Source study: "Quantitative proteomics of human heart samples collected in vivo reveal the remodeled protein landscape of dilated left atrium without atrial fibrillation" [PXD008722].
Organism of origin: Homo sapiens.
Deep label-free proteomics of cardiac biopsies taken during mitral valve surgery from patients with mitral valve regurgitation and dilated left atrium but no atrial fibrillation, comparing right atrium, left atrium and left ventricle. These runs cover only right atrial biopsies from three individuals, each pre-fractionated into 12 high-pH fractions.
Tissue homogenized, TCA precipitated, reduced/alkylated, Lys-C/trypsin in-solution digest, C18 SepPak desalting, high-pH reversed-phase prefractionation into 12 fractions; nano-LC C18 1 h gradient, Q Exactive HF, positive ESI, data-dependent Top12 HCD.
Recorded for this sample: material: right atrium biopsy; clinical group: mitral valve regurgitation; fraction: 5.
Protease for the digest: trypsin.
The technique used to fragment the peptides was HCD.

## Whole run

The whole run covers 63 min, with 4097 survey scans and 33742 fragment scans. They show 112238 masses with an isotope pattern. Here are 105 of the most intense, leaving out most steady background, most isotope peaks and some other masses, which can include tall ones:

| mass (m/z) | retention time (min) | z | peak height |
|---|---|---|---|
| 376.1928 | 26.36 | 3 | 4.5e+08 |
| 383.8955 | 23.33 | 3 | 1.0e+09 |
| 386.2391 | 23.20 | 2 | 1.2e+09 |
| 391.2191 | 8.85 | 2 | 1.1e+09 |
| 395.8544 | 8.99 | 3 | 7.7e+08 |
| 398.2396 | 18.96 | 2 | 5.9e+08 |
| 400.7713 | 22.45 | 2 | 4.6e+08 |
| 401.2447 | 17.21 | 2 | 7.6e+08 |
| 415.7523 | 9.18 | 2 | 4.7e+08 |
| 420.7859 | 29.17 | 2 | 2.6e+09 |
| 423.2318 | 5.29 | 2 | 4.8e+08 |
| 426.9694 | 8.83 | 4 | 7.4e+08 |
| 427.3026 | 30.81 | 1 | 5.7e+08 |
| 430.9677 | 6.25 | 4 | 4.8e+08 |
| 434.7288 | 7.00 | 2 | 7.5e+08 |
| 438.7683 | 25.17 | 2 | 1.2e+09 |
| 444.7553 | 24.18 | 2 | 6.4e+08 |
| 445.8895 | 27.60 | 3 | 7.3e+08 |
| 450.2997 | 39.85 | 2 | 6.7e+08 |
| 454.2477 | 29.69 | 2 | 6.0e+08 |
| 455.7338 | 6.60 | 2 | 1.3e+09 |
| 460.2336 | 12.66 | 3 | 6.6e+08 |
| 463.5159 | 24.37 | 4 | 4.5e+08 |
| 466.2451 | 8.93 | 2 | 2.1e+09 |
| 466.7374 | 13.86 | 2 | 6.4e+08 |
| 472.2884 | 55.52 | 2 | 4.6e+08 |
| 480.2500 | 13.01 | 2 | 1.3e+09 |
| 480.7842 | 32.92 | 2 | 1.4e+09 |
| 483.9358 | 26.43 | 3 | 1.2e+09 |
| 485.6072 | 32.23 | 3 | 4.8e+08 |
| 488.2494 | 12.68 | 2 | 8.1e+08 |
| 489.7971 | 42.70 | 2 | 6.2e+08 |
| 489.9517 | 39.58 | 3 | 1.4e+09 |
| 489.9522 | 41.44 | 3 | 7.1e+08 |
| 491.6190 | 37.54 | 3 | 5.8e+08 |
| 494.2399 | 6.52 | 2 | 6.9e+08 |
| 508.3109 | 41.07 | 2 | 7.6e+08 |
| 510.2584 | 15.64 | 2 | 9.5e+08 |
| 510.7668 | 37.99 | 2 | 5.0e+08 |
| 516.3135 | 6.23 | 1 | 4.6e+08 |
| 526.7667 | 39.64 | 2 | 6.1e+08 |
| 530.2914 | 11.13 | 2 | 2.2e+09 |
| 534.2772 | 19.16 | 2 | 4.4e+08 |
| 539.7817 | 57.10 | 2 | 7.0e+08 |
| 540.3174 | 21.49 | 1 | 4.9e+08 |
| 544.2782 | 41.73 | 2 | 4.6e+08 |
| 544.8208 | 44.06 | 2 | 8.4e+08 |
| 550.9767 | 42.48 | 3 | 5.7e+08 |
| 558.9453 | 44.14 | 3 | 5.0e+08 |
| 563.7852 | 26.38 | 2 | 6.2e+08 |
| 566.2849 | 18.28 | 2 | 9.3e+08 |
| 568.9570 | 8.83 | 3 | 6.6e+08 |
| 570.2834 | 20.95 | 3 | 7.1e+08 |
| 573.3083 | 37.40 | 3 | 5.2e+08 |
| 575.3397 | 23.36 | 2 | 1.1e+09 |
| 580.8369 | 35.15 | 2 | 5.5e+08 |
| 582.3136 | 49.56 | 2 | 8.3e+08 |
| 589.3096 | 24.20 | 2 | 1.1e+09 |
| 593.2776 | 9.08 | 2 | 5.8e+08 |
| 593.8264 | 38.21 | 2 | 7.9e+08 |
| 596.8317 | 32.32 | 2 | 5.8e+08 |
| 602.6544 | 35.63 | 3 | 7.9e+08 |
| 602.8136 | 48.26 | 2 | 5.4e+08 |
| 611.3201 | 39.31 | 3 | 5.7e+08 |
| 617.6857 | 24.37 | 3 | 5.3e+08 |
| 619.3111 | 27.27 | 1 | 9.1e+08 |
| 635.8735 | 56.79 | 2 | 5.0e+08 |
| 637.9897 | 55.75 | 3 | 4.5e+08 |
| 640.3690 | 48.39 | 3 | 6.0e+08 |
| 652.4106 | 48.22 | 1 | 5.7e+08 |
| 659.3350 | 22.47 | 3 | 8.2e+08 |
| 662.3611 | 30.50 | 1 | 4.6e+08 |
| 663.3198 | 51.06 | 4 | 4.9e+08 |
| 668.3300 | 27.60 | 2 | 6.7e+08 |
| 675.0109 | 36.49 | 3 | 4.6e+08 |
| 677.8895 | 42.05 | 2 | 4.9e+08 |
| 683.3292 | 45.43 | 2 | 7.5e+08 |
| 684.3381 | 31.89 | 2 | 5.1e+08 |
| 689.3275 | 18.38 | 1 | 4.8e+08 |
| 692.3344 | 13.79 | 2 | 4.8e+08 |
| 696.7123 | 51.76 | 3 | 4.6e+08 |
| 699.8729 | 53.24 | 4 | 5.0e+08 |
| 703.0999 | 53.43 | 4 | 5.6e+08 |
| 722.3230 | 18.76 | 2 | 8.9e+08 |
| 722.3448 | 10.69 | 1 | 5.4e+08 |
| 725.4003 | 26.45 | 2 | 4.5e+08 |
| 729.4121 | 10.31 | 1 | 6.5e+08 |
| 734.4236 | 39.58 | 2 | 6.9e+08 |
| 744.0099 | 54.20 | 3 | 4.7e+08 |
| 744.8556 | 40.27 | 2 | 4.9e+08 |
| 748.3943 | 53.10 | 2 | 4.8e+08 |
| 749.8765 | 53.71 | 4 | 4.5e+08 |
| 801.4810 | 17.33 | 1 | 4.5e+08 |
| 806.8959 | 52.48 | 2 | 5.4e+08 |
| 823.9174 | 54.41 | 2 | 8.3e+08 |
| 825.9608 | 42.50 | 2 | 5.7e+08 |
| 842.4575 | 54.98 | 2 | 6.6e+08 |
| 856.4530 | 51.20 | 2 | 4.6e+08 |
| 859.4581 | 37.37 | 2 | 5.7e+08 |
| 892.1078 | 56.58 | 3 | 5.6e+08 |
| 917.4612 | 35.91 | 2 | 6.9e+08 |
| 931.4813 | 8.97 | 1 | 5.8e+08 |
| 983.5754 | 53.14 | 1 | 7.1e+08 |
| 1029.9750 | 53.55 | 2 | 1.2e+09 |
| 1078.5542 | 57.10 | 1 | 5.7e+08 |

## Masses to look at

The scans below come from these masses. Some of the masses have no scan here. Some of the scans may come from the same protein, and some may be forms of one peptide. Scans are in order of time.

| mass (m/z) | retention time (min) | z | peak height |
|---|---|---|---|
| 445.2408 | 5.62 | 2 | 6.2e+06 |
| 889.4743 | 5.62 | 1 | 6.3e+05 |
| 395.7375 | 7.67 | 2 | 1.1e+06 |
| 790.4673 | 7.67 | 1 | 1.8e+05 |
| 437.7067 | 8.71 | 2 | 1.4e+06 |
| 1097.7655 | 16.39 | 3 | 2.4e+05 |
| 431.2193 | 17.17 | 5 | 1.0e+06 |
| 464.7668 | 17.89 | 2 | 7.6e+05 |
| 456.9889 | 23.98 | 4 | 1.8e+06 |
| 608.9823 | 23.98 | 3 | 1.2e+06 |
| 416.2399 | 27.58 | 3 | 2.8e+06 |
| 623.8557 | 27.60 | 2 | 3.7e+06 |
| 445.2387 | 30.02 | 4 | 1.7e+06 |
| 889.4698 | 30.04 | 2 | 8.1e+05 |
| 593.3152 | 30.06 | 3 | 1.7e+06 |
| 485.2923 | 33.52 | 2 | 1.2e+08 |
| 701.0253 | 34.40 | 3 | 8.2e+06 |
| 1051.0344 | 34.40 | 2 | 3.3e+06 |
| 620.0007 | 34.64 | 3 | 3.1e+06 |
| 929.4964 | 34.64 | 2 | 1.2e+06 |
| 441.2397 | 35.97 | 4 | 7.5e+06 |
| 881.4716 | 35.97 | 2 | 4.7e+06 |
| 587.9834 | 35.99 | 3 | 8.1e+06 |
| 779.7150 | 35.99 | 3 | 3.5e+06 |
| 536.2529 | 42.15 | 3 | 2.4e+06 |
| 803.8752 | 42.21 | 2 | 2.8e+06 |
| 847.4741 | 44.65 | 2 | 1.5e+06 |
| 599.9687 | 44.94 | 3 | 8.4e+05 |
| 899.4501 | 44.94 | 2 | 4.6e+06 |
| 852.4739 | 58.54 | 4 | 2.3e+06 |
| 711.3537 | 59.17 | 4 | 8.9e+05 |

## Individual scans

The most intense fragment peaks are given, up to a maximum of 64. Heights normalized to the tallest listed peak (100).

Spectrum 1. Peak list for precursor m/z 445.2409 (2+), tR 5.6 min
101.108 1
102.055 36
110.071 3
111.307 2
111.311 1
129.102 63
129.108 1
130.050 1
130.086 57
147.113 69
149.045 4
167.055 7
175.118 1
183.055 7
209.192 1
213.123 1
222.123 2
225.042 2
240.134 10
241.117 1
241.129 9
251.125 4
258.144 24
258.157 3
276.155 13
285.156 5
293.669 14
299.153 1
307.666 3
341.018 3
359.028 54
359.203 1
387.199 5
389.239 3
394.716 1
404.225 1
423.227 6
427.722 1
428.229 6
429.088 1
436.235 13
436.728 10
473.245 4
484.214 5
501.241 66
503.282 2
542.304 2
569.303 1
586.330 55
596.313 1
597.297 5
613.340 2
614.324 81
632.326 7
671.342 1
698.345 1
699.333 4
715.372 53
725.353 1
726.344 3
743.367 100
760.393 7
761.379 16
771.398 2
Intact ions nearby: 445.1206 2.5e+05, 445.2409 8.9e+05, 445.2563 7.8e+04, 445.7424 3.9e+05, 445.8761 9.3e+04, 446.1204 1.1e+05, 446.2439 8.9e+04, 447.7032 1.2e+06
Candidate: TRENLEK (confidence 0.99)
Peak annotations:
ion	m/z
imm. K	101.11
imm. E	102.06
y1-H2O	129.10
y1-NH3	130.09
y1	147.11
b2-NH3	241.13
b4²⁺	251.13
y2-H2O	258.14
b2	258.16
y2	276.16
b5-NH3²⁺	299.15
b5²⁺	307.67
a3	359.20
b3	387.20
y3	389.24
y6²⁺	394.72
prec-H2O²⁺	436.24
prec-NH3²⁺	436.73
a4	473.25
b4-NH3	484.21
b4	501.24
y4	503.28
a5	586.33
b5-H2O	596.31
b5-NH3	597.30
b5	614.32
y5	632.33
a6	715.37
b6-H2O	725.35
b6-NH3	726.34
b6	743.37
y6-NH3	771.40

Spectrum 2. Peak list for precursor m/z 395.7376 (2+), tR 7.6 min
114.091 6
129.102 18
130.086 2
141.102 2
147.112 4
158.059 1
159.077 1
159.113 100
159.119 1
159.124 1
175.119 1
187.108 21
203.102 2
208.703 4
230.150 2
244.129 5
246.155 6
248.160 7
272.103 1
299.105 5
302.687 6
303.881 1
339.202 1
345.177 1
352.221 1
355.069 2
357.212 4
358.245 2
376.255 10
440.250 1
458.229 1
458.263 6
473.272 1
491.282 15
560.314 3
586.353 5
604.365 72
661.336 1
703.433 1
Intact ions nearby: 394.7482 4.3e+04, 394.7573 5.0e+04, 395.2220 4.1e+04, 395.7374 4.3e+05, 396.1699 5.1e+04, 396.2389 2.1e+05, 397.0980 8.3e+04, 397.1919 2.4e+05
Candidate: SVLDKTK (confidence 0.99)
Peak annotations:
ion	m/z
y1-H2O	129.10
y1-NH3	130.09
y1	147.11
a2	159.11
b2	187.11
y2-H2O	230.15
DK internal	244.13
y2	248.16
y5²⁺	302.69
DKT internal	345.18
y6²⁺	352.22
LDK internal	357.21
y3-H2O	358.25
y3	376.26
LDKT internal	458.26
y4-H2O	473.27
y4	491.28
y5-H2O	586.35
y5	604.37
y6	703.43

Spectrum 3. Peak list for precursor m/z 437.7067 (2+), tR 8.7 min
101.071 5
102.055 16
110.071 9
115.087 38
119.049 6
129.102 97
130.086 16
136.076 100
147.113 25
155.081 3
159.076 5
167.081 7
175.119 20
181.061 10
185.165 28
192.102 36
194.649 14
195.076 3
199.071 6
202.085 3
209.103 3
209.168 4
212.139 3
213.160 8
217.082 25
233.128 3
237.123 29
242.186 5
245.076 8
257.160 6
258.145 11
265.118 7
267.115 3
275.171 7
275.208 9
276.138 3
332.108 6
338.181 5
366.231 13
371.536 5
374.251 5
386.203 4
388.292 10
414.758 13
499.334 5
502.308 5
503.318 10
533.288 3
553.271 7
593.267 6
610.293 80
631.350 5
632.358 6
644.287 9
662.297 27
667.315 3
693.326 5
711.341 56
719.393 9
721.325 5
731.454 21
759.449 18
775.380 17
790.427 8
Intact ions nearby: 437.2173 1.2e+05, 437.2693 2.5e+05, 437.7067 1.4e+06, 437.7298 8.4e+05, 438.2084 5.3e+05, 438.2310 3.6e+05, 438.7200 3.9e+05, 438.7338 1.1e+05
Candidate: YTGNTYR (confidence 0.75)
Peak annotations:
ion	m/z
imm. Y	136.08
y1	175.12
a2	237.12
b2	265.12
y2	338.18
y4	553.27
y5-NH3	593.27
y5	610.29
y6-H2O	693.33
y6	711.34

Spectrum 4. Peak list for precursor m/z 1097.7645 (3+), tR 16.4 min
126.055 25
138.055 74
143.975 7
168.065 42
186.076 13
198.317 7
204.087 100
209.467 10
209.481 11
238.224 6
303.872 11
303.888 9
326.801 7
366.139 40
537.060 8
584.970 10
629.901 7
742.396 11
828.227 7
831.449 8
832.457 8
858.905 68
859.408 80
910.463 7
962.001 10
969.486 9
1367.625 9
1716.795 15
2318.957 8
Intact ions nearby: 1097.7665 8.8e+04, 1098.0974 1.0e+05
Candidate: not identified

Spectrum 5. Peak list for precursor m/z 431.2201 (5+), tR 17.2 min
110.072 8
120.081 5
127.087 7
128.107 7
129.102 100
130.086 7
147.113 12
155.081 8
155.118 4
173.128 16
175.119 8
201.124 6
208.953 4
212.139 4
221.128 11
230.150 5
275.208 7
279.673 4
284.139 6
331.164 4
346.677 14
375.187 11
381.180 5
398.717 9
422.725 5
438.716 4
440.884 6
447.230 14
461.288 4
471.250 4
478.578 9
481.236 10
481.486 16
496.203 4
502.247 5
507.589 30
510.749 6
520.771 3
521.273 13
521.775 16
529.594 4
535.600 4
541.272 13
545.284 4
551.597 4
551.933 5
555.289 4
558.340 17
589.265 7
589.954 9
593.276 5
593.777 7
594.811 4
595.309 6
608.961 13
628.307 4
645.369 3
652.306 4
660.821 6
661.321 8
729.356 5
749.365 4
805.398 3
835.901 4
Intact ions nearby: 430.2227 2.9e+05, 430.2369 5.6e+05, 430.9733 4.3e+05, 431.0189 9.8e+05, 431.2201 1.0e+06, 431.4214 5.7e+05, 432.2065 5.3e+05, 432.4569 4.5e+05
Candidate: TKPGPEDKLHDQC(+57.02)SPWKK isolated at M+1 (confidence 0.99)
Peak annotations:
ion	m/z
imm. H	110.07
y1-H2O	129.10
y1-NH3	130.09
y1	147.11
b2-H2O	212.14
b2	230.15
y2	275.21
y4²⁺	279.67
y3	461.29
y4	558.34
y14³⁺	589.95
y9²⁺	593.28
y9²⁺ isotope	593.78
y15³⁺	608.96
y5	645.37
y6	805.40
y13²⁺	835.90

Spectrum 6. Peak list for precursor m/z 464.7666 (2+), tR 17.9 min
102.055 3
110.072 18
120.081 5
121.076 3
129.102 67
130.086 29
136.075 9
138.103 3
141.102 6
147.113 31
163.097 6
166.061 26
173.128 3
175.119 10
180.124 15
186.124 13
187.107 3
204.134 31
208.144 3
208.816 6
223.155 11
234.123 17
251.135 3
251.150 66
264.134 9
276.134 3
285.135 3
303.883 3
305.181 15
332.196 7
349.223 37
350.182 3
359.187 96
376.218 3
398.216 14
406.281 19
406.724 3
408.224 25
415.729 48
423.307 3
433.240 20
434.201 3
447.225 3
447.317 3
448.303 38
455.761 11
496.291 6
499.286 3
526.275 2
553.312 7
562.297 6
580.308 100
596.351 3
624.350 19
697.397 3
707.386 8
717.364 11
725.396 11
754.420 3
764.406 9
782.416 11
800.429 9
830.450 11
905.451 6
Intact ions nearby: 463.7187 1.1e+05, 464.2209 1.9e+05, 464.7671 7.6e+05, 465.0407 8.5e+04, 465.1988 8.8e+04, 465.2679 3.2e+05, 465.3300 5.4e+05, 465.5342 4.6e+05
Candidate: LQ(+0.98)PRGATGK (confidence 0.70) / LQ(+0.98)PRGAGTK (confidence 0.05)
Peak annotations for the leading candidate:
ion	m/z
y1-H2O	129.10
y1-NH3	130.09
y1	147.11
y2-H2O	186.12
y2-NH3	187.11
y2	204.13
y3	305.18
y4-NH3	359.19
y4	376.22
y8²⁺	408.22
y5	433.24
prec-H2O²⁺	455.76
b4	496.29
b5	553.31
a6	596.35
b6	624.35
a7	697.40
b7-H2O	707.39
b7	725.40
a8	754.42
b8-H2O	764.41
b8	782.42

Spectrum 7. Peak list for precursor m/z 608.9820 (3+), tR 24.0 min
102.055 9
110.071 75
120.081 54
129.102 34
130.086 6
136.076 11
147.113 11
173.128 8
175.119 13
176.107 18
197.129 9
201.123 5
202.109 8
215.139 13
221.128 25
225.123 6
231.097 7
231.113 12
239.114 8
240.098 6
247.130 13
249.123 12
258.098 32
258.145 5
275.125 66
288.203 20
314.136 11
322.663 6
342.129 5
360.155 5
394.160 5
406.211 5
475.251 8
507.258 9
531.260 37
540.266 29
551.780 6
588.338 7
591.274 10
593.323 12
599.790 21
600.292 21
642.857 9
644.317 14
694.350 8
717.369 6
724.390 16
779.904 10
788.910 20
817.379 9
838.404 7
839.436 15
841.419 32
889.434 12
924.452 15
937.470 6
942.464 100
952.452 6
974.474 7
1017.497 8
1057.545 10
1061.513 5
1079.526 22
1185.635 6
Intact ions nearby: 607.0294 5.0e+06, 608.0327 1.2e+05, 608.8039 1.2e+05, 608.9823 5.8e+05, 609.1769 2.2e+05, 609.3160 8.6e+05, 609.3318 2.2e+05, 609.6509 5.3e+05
Candidate: FTEYVKDGLKHTC(+57.02)VK (confidence 0.99)
Peak annotations:
ion	m/z
imm. E	102.06
imm. H	110.07
imm. F	120.08
y1-H2O	129.10
y1-NH3	130.09
imm. Y	136.08
y1	147.11
a2	221.13
b2-H2O	231.11
b2	249.12
y5²⁺	322.66
b3-H2O	360.16
TEY internal	394.16
y3	406.21
y4	507.26
y10²⁺	593.32
y11²⁺	642.86
y5	644.32
y12²⁺	724.39
y13-H2O²⁺	779.90
y13²⁺	788.91
y14²⁺	839.44
y9	1057.55
y10	1185.64

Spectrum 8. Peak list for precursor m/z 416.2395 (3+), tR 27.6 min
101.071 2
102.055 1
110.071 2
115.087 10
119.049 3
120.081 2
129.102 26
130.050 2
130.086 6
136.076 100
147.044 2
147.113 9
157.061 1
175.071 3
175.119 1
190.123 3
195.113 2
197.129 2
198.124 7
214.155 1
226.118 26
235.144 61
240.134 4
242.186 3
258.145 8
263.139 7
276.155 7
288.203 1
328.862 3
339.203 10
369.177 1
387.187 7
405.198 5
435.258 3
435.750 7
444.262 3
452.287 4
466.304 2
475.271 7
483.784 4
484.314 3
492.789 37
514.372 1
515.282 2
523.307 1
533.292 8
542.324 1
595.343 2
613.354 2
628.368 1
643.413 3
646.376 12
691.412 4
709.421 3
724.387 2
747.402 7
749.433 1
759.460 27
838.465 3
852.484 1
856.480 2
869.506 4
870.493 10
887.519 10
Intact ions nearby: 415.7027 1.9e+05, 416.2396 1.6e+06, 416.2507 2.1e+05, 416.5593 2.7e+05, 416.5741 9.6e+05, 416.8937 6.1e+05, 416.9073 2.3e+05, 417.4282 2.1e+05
Candidate: YVPQLLKEEK (confidence 0.99)
Peak annotations:
ion	m/z
imm. Q	101.07
imm. E	102.06
y1-H2O	129.10
y1-NH3	130.09
imm. Y	136.08
y1	147.11
VP internal	197.13
PQ-CO internal	198.12
PQ internal	226.12
a2	235.14
LK internal	242.19
y2-H2O	258.15
b2	263.14
y2	276.16
y8³⁺	328.86
PQL internal	339.20
y3-H2O	387.19
y3	405.20
y7-H2O²⁺	435.26
y7-NH3²⁺	435.75
y7²⁺	444.26
PQLL internal	452.29
y8-H2O²⁺	483.78
LLKE internal	484.31
y8²⁺	492.79
y4-H2O	515.28
y4	533.29
y9²⁺	542.32
y5-H2O	628.37
y5	646.38
PQLLKE internal	709.42
y6	759.46
y7-H2O	869.51
y7-NH3	870.49
y7	887.52

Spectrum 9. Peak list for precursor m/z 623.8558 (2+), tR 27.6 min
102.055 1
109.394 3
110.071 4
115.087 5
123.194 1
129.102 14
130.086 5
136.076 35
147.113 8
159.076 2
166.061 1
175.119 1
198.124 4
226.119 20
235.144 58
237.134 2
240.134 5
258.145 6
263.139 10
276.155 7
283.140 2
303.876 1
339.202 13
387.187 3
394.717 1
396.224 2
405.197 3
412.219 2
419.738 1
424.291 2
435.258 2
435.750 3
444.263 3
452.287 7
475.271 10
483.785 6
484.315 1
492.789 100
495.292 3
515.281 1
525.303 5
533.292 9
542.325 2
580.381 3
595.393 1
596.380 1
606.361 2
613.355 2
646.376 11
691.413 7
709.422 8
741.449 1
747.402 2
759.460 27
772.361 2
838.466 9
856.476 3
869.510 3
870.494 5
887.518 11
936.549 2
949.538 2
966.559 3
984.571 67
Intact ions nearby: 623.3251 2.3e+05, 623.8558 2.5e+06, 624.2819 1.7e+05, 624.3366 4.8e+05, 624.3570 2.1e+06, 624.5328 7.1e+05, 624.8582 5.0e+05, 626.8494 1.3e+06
The same neutral mass as scan 8, at another charge and at about the same time. Recurring here: scan 8's y3, y4, y5, y6, y7, y7²⁺, y8²⁺ and y9²⁺.
Candidate: YVPQLLKEEK (confidence 0.99)
Peak annotations:
ion	m/z
imm. E	102.06
y1-H2O	129.10
y1-NH3	130.09
imm. Y	136.08
y1	147.11
PQ-CO internal	198.12
PQ internal	226.12
a2	235.14
y2-H2O	258.15
b2	263.14
y2	276.16
PQL internal	339.20
y3-H2O	387.19
y3	405.20
y7-H2O²⁺	435.26
y7-NH3²⁺	435.75
y7²⁺	444.26
PQLL internal	452.29
y8-H2O²⁺	483.79
LLKE internal	484.32
y8²⁺	492.79
y4-H2O	515.28
y4	533.29
y9²⁺	542.33
PQLLK internal	580.38
y5	646.38
PQLLKE internal	709.42
y6-H2O	741.45
y6	759.46
y7-H2O	869.51
y7-NH3	870.49
y7	887.52
y8-H2O	966.56
y8	984.57

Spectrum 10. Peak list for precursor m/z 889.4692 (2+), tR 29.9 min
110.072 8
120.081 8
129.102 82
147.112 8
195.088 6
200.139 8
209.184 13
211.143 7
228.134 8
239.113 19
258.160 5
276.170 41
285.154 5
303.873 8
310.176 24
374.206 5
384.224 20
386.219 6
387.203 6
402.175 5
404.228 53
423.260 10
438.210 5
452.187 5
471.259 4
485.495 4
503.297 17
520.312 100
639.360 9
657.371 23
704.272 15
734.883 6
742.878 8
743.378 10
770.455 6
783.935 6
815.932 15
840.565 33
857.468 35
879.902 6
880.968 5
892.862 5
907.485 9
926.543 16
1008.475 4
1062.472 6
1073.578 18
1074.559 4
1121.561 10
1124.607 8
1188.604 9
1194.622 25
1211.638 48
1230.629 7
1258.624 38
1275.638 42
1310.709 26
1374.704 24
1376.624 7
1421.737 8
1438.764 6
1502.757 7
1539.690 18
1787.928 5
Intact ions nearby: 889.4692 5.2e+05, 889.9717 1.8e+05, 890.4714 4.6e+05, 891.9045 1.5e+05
Candidate: FKQVSDM(+15.99)GVIHPLYK (confidence 0.99)
Peak annotations:
ion	m/z
imm. H	110.07
imm. F	120.08
y1-H2O	129.10
y1	147.11
QV-CO internal	200.14
PL internal	211.14
QV internal	228.13
b2-H2O	258.16
b2	276.17
y2	310.18
PLY internal	374.21
b3-H2O	386.22
b3-NH3	387.20
b3	404.23
y3	423.26
b4	503.30
y4	520.31
y5	657.37
b13²⁺	734.88
y13-H2O²⁺	742.88
y13-NH3²⁺	743.38
y6	770.46
y14-CH4SO²⁺	783.94
y14²⁺	815.93
prec-CH4SO²⁺	857.47
y8	926.54
b9	1008.48
y9	1073.58
b10	1121.56
y10-CH4SO	1124.61
y10	1188.60
b11-CH4SO	1194.62
y11-CH4SO	1211.64
a11	1230.63
b11	1258.62
y11	1275.64
y12-CH4SO	1310.71
y12	1374.70
y13-CH4SO	1438.76
y13	1502.76

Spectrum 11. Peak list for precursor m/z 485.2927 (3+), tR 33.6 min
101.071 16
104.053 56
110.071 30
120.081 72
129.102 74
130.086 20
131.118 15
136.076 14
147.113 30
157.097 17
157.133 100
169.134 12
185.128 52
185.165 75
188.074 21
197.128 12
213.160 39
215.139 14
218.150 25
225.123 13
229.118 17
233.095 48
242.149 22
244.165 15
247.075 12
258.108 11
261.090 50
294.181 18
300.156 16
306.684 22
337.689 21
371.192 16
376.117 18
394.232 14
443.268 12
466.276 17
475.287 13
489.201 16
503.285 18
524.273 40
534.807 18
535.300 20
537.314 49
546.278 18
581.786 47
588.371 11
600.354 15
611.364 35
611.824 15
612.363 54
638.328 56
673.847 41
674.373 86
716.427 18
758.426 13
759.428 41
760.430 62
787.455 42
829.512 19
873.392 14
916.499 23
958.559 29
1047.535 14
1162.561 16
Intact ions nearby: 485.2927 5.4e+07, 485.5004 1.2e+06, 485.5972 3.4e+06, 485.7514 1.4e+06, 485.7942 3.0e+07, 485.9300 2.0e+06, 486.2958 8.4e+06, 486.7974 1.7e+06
Candidate: unknown

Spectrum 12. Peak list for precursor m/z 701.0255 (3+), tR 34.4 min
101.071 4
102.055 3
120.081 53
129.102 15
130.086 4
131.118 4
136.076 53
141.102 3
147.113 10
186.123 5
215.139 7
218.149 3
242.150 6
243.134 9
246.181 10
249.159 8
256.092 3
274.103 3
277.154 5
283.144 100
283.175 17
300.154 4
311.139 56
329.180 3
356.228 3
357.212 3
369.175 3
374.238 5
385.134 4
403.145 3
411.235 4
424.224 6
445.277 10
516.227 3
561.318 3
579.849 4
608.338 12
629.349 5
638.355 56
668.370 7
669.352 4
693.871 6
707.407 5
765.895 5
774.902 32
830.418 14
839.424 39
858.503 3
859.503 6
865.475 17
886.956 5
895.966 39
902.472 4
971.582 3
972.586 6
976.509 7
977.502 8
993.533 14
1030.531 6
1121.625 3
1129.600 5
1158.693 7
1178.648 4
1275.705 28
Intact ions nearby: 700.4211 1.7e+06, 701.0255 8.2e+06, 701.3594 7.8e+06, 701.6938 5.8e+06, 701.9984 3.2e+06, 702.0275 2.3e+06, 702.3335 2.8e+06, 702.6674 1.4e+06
Candidate: FYIEGSEPGKQGTVYAQVK (confidence 0.99)
Peak annotations:
ion	m/z
imm. Q	101.07
imm. E	102.06
imm. F	120.08
y1-H2O	129.10
y1-NH3	130.09
imm. Y	136.08
y1	147.11
GK internal	186.12
IE-CO internal	215.14
IE internal	243.13
y2	246.18
YI-CO internal	249.16
EGS-H2O internal	256.09
EGS internal	274.10
YI internal	277.15
a2	283.14
PGK internal	283.18
IEG internal	300.15
b2	311.14
y3-H2O	356.23
y3-NH3	357.21
y3	374.24
EGSE internal	403.15
PGKQ internal	411.24
b3	424.22
y4	445.28
y10²⁺	561.32
y5	608.34
y12-H2O²⁺	629.35
y12²⁺	638.36
y13-H2O²⁺	693.87
y6	707.41
y15-H2O²⁺	765.90
y15²⁺	774.90
y16-H2O²⁺	830.42
y16²⁺	839.42
y8	865.48
y17-H2O²⁺	886.96
y17²⁺	895.97
y9-NH3	976.51
y18²⁺	977.50
y9	993.53
y10	1121.63
y11	1178.65
y12	1275.71

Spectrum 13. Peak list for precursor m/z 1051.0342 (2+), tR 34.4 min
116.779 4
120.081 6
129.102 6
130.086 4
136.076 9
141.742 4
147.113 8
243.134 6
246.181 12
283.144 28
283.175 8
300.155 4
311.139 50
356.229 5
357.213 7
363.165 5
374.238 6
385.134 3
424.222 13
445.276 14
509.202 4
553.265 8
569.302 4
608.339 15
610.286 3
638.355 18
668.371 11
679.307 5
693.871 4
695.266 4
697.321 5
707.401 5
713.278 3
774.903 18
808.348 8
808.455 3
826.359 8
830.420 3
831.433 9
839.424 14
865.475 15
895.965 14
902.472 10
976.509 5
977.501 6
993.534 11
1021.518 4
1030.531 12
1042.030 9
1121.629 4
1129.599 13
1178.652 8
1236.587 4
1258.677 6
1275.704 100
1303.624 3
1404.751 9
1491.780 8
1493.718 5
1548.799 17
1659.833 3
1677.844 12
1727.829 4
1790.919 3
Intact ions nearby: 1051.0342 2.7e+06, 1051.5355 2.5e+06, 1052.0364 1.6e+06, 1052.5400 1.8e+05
Same neutral mass as scan 12, in a different charge state and at about the same time. The peaks in common include that scan's y10, y11, y12, y12²⁺, y15²⁺, y16²⁺, y17²⁺ and y18²⁺.
Candidate: FYIEGSEPGKQGTVYAQVK (confidence 0.99)
Peak annotations:
ion	m/z
imm. F	120.08
y1-H2O	129.10
y1-NH3	130.09
imm. Y	136.08
y1	147.11
IE internal	243.13
y2	246.18
a2	283.14
PGK internal	283.18
IEG internal	300.16
b2	311.14
y3-H2O	356.23
y3-NH3	357.21
YAQ internal	363.17
y3	374.24
b3	424.22
y4	445.28
b4	553.27
PGKQGT internal	569.30
y5	608.34
b5	610.29
y12²⁺	638.36
b6-H2O	679.31
y13-H2O²⁺	693.87
b6	697.32
y6	707.40
y15²⁺	774.90
b7-H2O	808.35
y7	808.46
b7	826.36
y16-H2O²⁺	830.42
y16²⁺	839.42
y8	865.48
y17²⁺	895.97
y9-NH3	976.51
y18²⁺	977.50
y9	993.53
prec-H2O²⁺	1042.03
y10	1121.63
y11	1178.65
b11	1236.59
y12-NH3	1258.68
y12	1275.70
y13	1404.75
y14	1491.78
b14	1493.72
y15	1548.80
y16-H2O	1659.83
y16	1677.84
b16	1727.83
y17	1790.92

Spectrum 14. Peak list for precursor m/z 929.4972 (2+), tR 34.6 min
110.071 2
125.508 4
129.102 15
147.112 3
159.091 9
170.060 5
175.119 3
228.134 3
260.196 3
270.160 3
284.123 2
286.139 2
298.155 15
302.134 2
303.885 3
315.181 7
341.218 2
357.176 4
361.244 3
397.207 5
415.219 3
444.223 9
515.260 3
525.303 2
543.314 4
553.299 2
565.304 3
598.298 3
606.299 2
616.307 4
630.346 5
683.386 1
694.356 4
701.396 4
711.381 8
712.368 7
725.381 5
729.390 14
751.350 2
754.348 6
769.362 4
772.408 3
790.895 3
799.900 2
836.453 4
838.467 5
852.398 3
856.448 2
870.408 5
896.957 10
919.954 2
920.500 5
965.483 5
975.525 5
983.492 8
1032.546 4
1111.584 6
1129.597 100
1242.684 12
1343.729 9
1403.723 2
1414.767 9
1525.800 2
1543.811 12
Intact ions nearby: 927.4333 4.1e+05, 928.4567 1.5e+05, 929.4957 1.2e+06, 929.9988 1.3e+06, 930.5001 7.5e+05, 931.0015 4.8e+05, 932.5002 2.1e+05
Candidate: WKEATIPGHLNSYTIK (confidence 0.99)
Peak annotations:
ion	m/z
imm. H	110.07
y1-H2O	129.10
y1	147.11
imm. W	159.09
LN internal	228.13
y2	260.20
EAT-H2O internal	284.12
b2-NH3	298.16
EAT internal	302.13
b2	315.18
y3	361.24
EATI internal	415.22
b3	444.22
b4	515.26
y10²⁺	565.30
b5-H2O	598.30
PGHLNS internal	606.30
b5	616.31
a6	701.40
b6-H2O	711.38
b6-NH3	712.37
y6	725.38
b6	729.39
y14²⁺	772.41
b14-H2O²⁺	790.90
b14²⁺	799.90
y15²⁺	836.45
y7	838.47
b15²⁺	856.45
y8	975.53
y9	1032.55
y10-H2O	1111.58
y10	1129.60
y11	1242.68
y12	1343.73
y13	1414.77
y14-H2O	1525.80
y14	1543.81

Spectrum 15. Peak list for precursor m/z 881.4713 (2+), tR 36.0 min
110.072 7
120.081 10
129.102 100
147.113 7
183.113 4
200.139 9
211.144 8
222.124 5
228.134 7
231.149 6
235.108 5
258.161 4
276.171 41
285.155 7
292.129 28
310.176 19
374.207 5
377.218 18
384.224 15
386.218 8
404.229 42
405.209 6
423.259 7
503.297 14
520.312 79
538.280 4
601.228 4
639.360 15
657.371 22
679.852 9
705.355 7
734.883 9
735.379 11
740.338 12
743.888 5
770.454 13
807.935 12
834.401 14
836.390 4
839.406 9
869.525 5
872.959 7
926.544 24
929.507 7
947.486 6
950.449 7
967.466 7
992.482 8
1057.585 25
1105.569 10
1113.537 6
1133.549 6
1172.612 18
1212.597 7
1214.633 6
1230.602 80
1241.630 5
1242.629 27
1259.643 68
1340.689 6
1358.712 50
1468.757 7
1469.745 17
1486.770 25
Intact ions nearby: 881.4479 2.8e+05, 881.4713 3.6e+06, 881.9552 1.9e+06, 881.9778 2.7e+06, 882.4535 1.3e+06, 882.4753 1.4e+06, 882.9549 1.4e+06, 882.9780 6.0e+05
Against scan 10, the neutral mass is about 16.00 Da lighter. Shared peaks include scan 10's b4, y1, y2, y3, y4, y5, y6 and y8. Moved by the same mass: that scan's b9 to 992.48, b10 to 1105.57, b11 to 1242.63, y9 to 1057.59, y10 to 1172.61.
Candidate: FKQVSDMGVIHPLYK (confidence 0.99)
Peak annotations:
ion	m/z
imm. H	110.07
imm. F	120.08
y1-H2O	129.10
y1	147.11
QV-CO internal	200.14
PL internal	211.14
QV internal	228.13
b2-H2O	258.16
b2	276.17
y2	310.18
PLY internal	374.21
b3-H2O	386.22
b3	404.23
y3	423.26
b4	503.30
y4	520.31
y5	657.37
b6	705.36
y13-H2O²⁺	734.88
y13-NH3²⁺	735.38
y13²⁺	743.89
y6	770.45
y14²⁺	807.94
b7	836.39
y7	869.53
prec-NH3²⁺	872.96
y8	926.54
b9	992.48
y9	1057.59
b10	1105.57
y10	1172.61
a11	1214.63
y11-H2O	1241.63
b11	1242.63
y11	1259.64
y12-H2O	1340.69
y12	1358.71
y13-H2O	1468.76
y13-NH3	1469.75
y13	1486.77

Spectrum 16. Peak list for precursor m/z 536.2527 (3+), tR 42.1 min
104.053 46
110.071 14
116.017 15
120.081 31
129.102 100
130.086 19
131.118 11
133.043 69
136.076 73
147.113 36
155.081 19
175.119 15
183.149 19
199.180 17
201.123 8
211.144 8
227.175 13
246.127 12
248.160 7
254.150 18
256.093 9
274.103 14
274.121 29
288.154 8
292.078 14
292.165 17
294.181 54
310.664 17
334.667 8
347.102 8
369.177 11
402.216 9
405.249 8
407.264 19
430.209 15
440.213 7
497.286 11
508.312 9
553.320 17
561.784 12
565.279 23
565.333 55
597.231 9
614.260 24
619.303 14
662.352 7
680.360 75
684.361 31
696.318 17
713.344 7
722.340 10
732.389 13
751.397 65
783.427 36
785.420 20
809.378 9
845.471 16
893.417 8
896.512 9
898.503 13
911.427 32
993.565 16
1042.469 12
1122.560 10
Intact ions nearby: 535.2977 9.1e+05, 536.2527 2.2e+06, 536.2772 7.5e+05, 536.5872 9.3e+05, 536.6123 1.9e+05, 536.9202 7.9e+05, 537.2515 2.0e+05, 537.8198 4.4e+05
Candidate: YKLC(+57.02)MC(+57.02)ADGTLFK (confidence 0.99)
Peak annotations:
ion	m/z
imm. M	104.05
imm. F	120.08
y1-H2O	129.10
y1-NH3	130.09
imm. C(cam)	133.04
imm. Y	136.08
y1	147.11
LC(+57.02)-CO internal	246.13
DGT-H2O internal	256.09
DGT internal	274.10
LC(+57.02) internal	274.12
C(+57.02)M internal	292.08
b2	292.17
y2	294.18
C(+57.02)AD internal	347.10
KLC(+57.02) internal	402.22
b3	405.25
y3	407.26
y4	508.31
b4	565.28
y5	565.33
y6-H2O	662.35
y6	680.36
b5	696.32
y12²⁺	722.34
y7	751.40
y8-H2O	893.42
y8	911.43
y9	1042.47

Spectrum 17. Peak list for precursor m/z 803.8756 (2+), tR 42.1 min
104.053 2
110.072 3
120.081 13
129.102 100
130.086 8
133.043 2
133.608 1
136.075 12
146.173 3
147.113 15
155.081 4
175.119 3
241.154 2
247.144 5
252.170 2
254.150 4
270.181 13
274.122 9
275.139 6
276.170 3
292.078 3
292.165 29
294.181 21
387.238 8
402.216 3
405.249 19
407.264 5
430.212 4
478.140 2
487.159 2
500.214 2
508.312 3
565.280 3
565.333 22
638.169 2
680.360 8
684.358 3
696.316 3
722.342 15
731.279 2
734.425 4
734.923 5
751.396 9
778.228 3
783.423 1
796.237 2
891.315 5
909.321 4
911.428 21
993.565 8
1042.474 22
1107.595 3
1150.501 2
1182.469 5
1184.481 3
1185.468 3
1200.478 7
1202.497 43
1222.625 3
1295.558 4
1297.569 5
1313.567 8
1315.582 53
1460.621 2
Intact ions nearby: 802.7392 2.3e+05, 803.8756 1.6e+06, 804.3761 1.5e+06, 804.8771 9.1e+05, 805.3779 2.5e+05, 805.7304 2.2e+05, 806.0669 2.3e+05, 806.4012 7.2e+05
Same neutral mass as scan 16, in a different charge state and at about the same time. Recurring here: that scan's y3, y4, y5, y6, y7, y8, y9 and y12²⁺.
Candidate: YKLC(+57.02)MC(+57.02)ADGTLFK (confidence 0.99)
Peak annotations:
ion	m/z
imm. M	104.05
imm. F	120.08
y1-H2O	129.10
y1-NH3	130.09
imm. C(cam)	133.04
imm. Y	136.08
y1	147.11
LC(+57.02) internal	274.12
b2-NH3	275.14
y2-H2O	276.17
C(+57.02)M internal	292.08
b2	292.17
y2	294.18
b3-H2O	387.24
KLC(+57.02) internal	402.22
b3	405.25
y3	407.26
MC(+57.02)AD internal	478.14
y4	508.31
b4	565.28
y5	565.33
y6	680.36
b5	696.32
y12²⁺	722.34
y7	751.40
y8	911.43
y9	1042.47
b10-H2O	1182.47
y10-H2O	1184.48
y10-NH3	1185.47
b10	1200.48
y10	1202.50
b11-H2O	1295.56
y11-H2O	1297.57
b11	1313.57
y11	1315.58

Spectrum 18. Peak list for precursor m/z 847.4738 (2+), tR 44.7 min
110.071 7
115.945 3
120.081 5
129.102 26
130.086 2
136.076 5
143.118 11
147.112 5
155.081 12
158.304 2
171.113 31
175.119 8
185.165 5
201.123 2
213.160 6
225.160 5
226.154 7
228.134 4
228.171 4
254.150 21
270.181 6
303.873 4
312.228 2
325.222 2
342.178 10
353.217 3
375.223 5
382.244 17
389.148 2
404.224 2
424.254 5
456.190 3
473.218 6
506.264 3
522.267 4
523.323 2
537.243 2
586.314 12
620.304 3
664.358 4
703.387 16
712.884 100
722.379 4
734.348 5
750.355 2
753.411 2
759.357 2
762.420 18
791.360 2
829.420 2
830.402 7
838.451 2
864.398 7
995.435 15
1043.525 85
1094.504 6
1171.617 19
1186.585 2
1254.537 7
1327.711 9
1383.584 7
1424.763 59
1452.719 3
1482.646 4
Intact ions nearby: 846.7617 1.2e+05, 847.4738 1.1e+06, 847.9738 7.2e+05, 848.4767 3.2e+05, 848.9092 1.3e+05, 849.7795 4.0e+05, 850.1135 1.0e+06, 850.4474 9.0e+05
Candidate: AVVPGVKPQDWISAAR (confidence 0.99)
Peak annotations:
ion	m/z
a2	143.12
PG internal	155.08
b2	171.11
y1	175.12
IS internal	201.12
KP internal	226.15
VK internal	228.17
VPG internal	254.15
b3	270.18
VKP internal	325.22
VVPG internal	353.22
PGVK internal	382.24
y4	404.22
b5	424.25
y9²⁺	522.27
b6	523.32
y10²⁺	586.31
y12²⁺	664.36
y6	703.39
y13²⁺	712.88
y14-H2O²⁺	753.41
y14²⁺	762.42
y9	1043.53
y10	1171.62
y12	1327.71
y13	1424.76
Probable co-eluting peptide: LVVEC(+57.02)VMNNVTC(+57.02)TR/2 at m/z 847.90, with b2 213.16, b3 312.23, y4 537.24, y6 750.36, y7 864.40, y8 995.44, y9 1094.50, y10 1254.54, y11 1383.58, y12 1482.65

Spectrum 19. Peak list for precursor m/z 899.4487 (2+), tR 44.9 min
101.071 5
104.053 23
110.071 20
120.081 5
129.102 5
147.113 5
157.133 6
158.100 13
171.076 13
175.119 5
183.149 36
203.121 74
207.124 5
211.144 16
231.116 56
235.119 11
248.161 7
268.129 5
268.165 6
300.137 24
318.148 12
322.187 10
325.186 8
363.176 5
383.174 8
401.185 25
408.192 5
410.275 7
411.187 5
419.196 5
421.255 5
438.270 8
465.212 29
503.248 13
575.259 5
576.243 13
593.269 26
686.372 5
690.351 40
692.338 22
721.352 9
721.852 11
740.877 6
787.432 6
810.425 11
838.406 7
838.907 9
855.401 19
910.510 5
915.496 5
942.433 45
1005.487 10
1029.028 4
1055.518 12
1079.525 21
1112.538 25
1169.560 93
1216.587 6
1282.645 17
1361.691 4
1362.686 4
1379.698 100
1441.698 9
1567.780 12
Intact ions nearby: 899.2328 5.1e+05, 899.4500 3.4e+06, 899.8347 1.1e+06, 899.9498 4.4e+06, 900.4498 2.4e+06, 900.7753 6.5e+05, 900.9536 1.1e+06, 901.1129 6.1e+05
Candidate: MVSTPIGGLSYVQGC(+57.02)TK (confidence 0.99)
Peak annotations:
ion	m/z
imm. Q	101.07
imm. M	104.05
y1-H2O	129.10
y1	147.11
PI-CO internal	183.15
a2	203.12
PI internal	211.14
b2	231.12
y2	248.16
PIG internal	268.17
b3-H2O	300.14
b3	318.15
PIGG internal	325.19
b4-H2O	401.19
y3	408.19
b4	419.20
PIGGL internal	438.27
y4	465.21
y5-H2O	575.26
y5-NH3	576.24
y5	593.27
y13²⁺	690.35
y6	692.34
y14²⁺	740.88
y7	855.40
y8	942.43
y9	1055.52
y10	1112.54
y11	1169.56
y12	1282.65
y13-H2O	1361.69
y13-H2O isotope	1362.69
y13	1379.70
y15	1567.78

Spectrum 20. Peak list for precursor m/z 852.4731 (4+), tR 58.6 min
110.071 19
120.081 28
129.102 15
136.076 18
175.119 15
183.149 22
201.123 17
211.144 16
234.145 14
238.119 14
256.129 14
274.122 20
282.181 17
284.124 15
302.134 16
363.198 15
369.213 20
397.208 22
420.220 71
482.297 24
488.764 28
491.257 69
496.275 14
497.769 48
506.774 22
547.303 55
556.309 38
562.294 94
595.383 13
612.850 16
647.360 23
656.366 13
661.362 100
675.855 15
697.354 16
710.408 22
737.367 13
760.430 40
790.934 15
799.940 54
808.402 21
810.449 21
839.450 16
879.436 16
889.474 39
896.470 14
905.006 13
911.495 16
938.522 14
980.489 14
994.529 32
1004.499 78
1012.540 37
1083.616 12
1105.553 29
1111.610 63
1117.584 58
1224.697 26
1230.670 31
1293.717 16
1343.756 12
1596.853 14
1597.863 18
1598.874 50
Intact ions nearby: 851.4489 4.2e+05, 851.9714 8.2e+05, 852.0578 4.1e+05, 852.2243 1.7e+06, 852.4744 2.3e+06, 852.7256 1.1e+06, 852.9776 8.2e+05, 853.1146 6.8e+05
Candidate: SQRLPDLTTVISVDAPLPGTLLLDEVVAAGSTR isolated at M+2 (confidence 0.99)
Peak annotations:
ion	m/z
y1	175.12
LP-CO internal	183.15
TV internal	201.12
LP internal	211.14
PGT-H2O internal	238.12
PGT internal	256.13
APL internal	282.18
DAP internal	284.12
SVD internal	302.13
y3	363.20
LPGT internal	369.21
DAPL internal	397.21
y4	420.22
PGTLL internal	482.30
y5	491.26
b9-H2O²⁺	497.77
b9²⁺	506.77
b10-H2O²⁺	547.30
b10²⁺	556.31
y6	562.29
PGTLLL internal	595.38
b11²⁺	612.85
b12-H2O²⁺	647.36
b12²⁺	656.37
y7	661.36
y8	760.43
y16-H2O²⁺	790.93
y16²⁺	799.94
b7	810.45
y9	889.47
y18²⁺	905.01
b8	911.50
b9-H2O	994.53
y10	1004.50
b9	1012.54
a10	1083.62
b10	1111.61
y11	1117.58
b11	1224.70
y12	1230.67
b12-H2O	1293.72
y13	1343.76
b15	1596.85
b15 isotope	1597.86
y16	1598.87

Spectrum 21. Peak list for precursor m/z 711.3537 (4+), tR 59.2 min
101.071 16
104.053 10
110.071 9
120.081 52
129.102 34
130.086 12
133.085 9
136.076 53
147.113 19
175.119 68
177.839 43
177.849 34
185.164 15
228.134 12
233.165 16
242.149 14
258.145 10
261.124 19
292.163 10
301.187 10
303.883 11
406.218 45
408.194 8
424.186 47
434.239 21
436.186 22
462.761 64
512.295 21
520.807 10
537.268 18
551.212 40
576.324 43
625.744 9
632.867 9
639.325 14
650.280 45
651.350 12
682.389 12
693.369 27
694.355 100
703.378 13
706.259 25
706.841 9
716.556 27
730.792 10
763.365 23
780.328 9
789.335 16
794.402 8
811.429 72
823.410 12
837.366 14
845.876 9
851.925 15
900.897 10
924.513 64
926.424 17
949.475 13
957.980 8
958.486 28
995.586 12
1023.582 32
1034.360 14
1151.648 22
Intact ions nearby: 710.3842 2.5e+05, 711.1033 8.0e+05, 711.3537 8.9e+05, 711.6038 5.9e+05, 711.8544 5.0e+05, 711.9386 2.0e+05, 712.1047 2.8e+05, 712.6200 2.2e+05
Candidate: no reliable match

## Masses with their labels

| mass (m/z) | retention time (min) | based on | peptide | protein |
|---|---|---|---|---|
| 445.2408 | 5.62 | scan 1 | TRENLEK | CAVIN1 (or a close relative) |
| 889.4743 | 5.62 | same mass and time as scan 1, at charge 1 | TRENLEK | CAVIN1 (or a close relative) |
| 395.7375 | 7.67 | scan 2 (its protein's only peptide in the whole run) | SVLDKTK | PRRC1 (rests on one peptide) |
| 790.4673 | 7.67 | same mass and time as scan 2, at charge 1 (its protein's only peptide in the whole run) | SVLDKTK | PRRC1 (rests on one peptide) |
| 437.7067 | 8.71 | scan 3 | YTGNTYR (uncertain) | FN1, if the peptide is right |
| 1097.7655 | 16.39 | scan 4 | unassigned | - |
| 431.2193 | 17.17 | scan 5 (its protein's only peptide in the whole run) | TKPGPEDKLHDQC(+57.02)SPWKK isolated at M+1 | FOLR2 (rests on one peptide) |
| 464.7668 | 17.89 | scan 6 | LQ(+0.98)PRGATGK (uncertain) | - |
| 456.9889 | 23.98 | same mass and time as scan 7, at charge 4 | FTEYVKDGLKHTC(+57.02)VK | TIMM21 |
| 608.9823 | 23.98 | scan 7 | FTEYVKDGLKHTC(+57.02)VK | TIMM21 |
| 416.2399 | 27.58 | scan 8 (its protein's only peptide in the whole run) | YVPQLLKEEK | ART3 (rests on one peptide) |
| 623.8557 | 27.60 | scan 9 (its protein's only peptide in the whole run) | YVPQLLKEEK | ART3 (rests on one peptide) |
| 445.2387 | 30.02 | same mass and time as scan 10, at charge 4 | FKQVSDM(+15.99)GVIHPLYK | SGCB |
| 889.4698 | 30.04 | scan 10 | FKQVSDM(+15.99)GVIHPLYK | SGCB |
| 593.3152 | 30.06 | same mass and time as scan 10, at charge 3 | FKQVSDM(+15.99)GVIHPLYK | SGCB |
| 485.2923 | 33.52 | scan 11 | unassigned | - |
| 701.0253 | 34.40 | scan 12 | FYIEGSEPGKQGTVYAQVK | TIMM21 |
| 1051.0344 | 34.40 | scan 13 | FYIEGSEPGKQGTVYAQVK | TIMM21 |
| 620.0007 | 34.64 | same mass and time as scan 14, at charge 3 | WKEATIPGHLNSYTIK | FN1 |
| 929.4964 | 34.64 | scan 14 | WKEATIPGHLNSYTIK | FN1 |
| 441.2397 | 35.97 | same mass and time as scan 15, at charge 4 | FKQVSDMGVIHPLYK | SGCB |
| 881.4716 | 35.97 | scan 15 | FKQVSDMGVIHPLYK | SGCB |
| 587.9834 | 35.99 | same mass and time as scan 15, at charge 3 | FKQVSDMGVIHPLYK | SGCB |
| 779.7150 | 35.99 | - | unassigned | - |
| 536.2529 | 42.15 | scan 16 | YKLC(+57.02)MC(+57.02)ADGTLFK | SGCB |
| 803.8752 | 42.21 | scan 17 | YKLC(+57.02)MC(+57.02)ADGTLFK | SGCB |
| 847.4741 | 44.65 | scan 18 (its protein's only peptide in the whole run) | AVVPGVKPQDWISAAR | EMC7 (rests on one peptide) |
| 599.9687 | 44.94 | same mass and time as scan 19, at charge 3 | MVSTPIGGLSYVQGC(+57.02)TK | ACSF2 |
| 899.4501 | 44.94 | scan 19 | MVSTPIGGLSYVQGC(+57.02)TK | ACSF2 |
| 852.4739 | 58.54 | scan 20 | SQRLPDLTTVISVDAPLPGTLLLDEVVAAGSTR isolated at M+2 | ACSF2 |
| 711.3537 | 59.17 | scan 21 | unassigned | - |

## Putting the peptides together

- Scans 7, 12 and 13: 2 peptides of Mitochondrial import inner membrane translocase subunit Tim21 (TIMM21, Q9BVV7). These scans cover residues 180-213 of its 248 residues.
- Scans 10, 15, 16 and 17: 2 peptides of Beta-sarcoglycan (SGCB, Q16585). These scans cover residues 110-124 and 285-297 of its 318 residues.
- Scans 19 and 20: 2 peptides of Medium-chain acyl-CoA ligase ACSF2, mitochondrial (ACSF2, Q96CM8). These scans cover residues 50-66 and 207-239 of its 615 residues.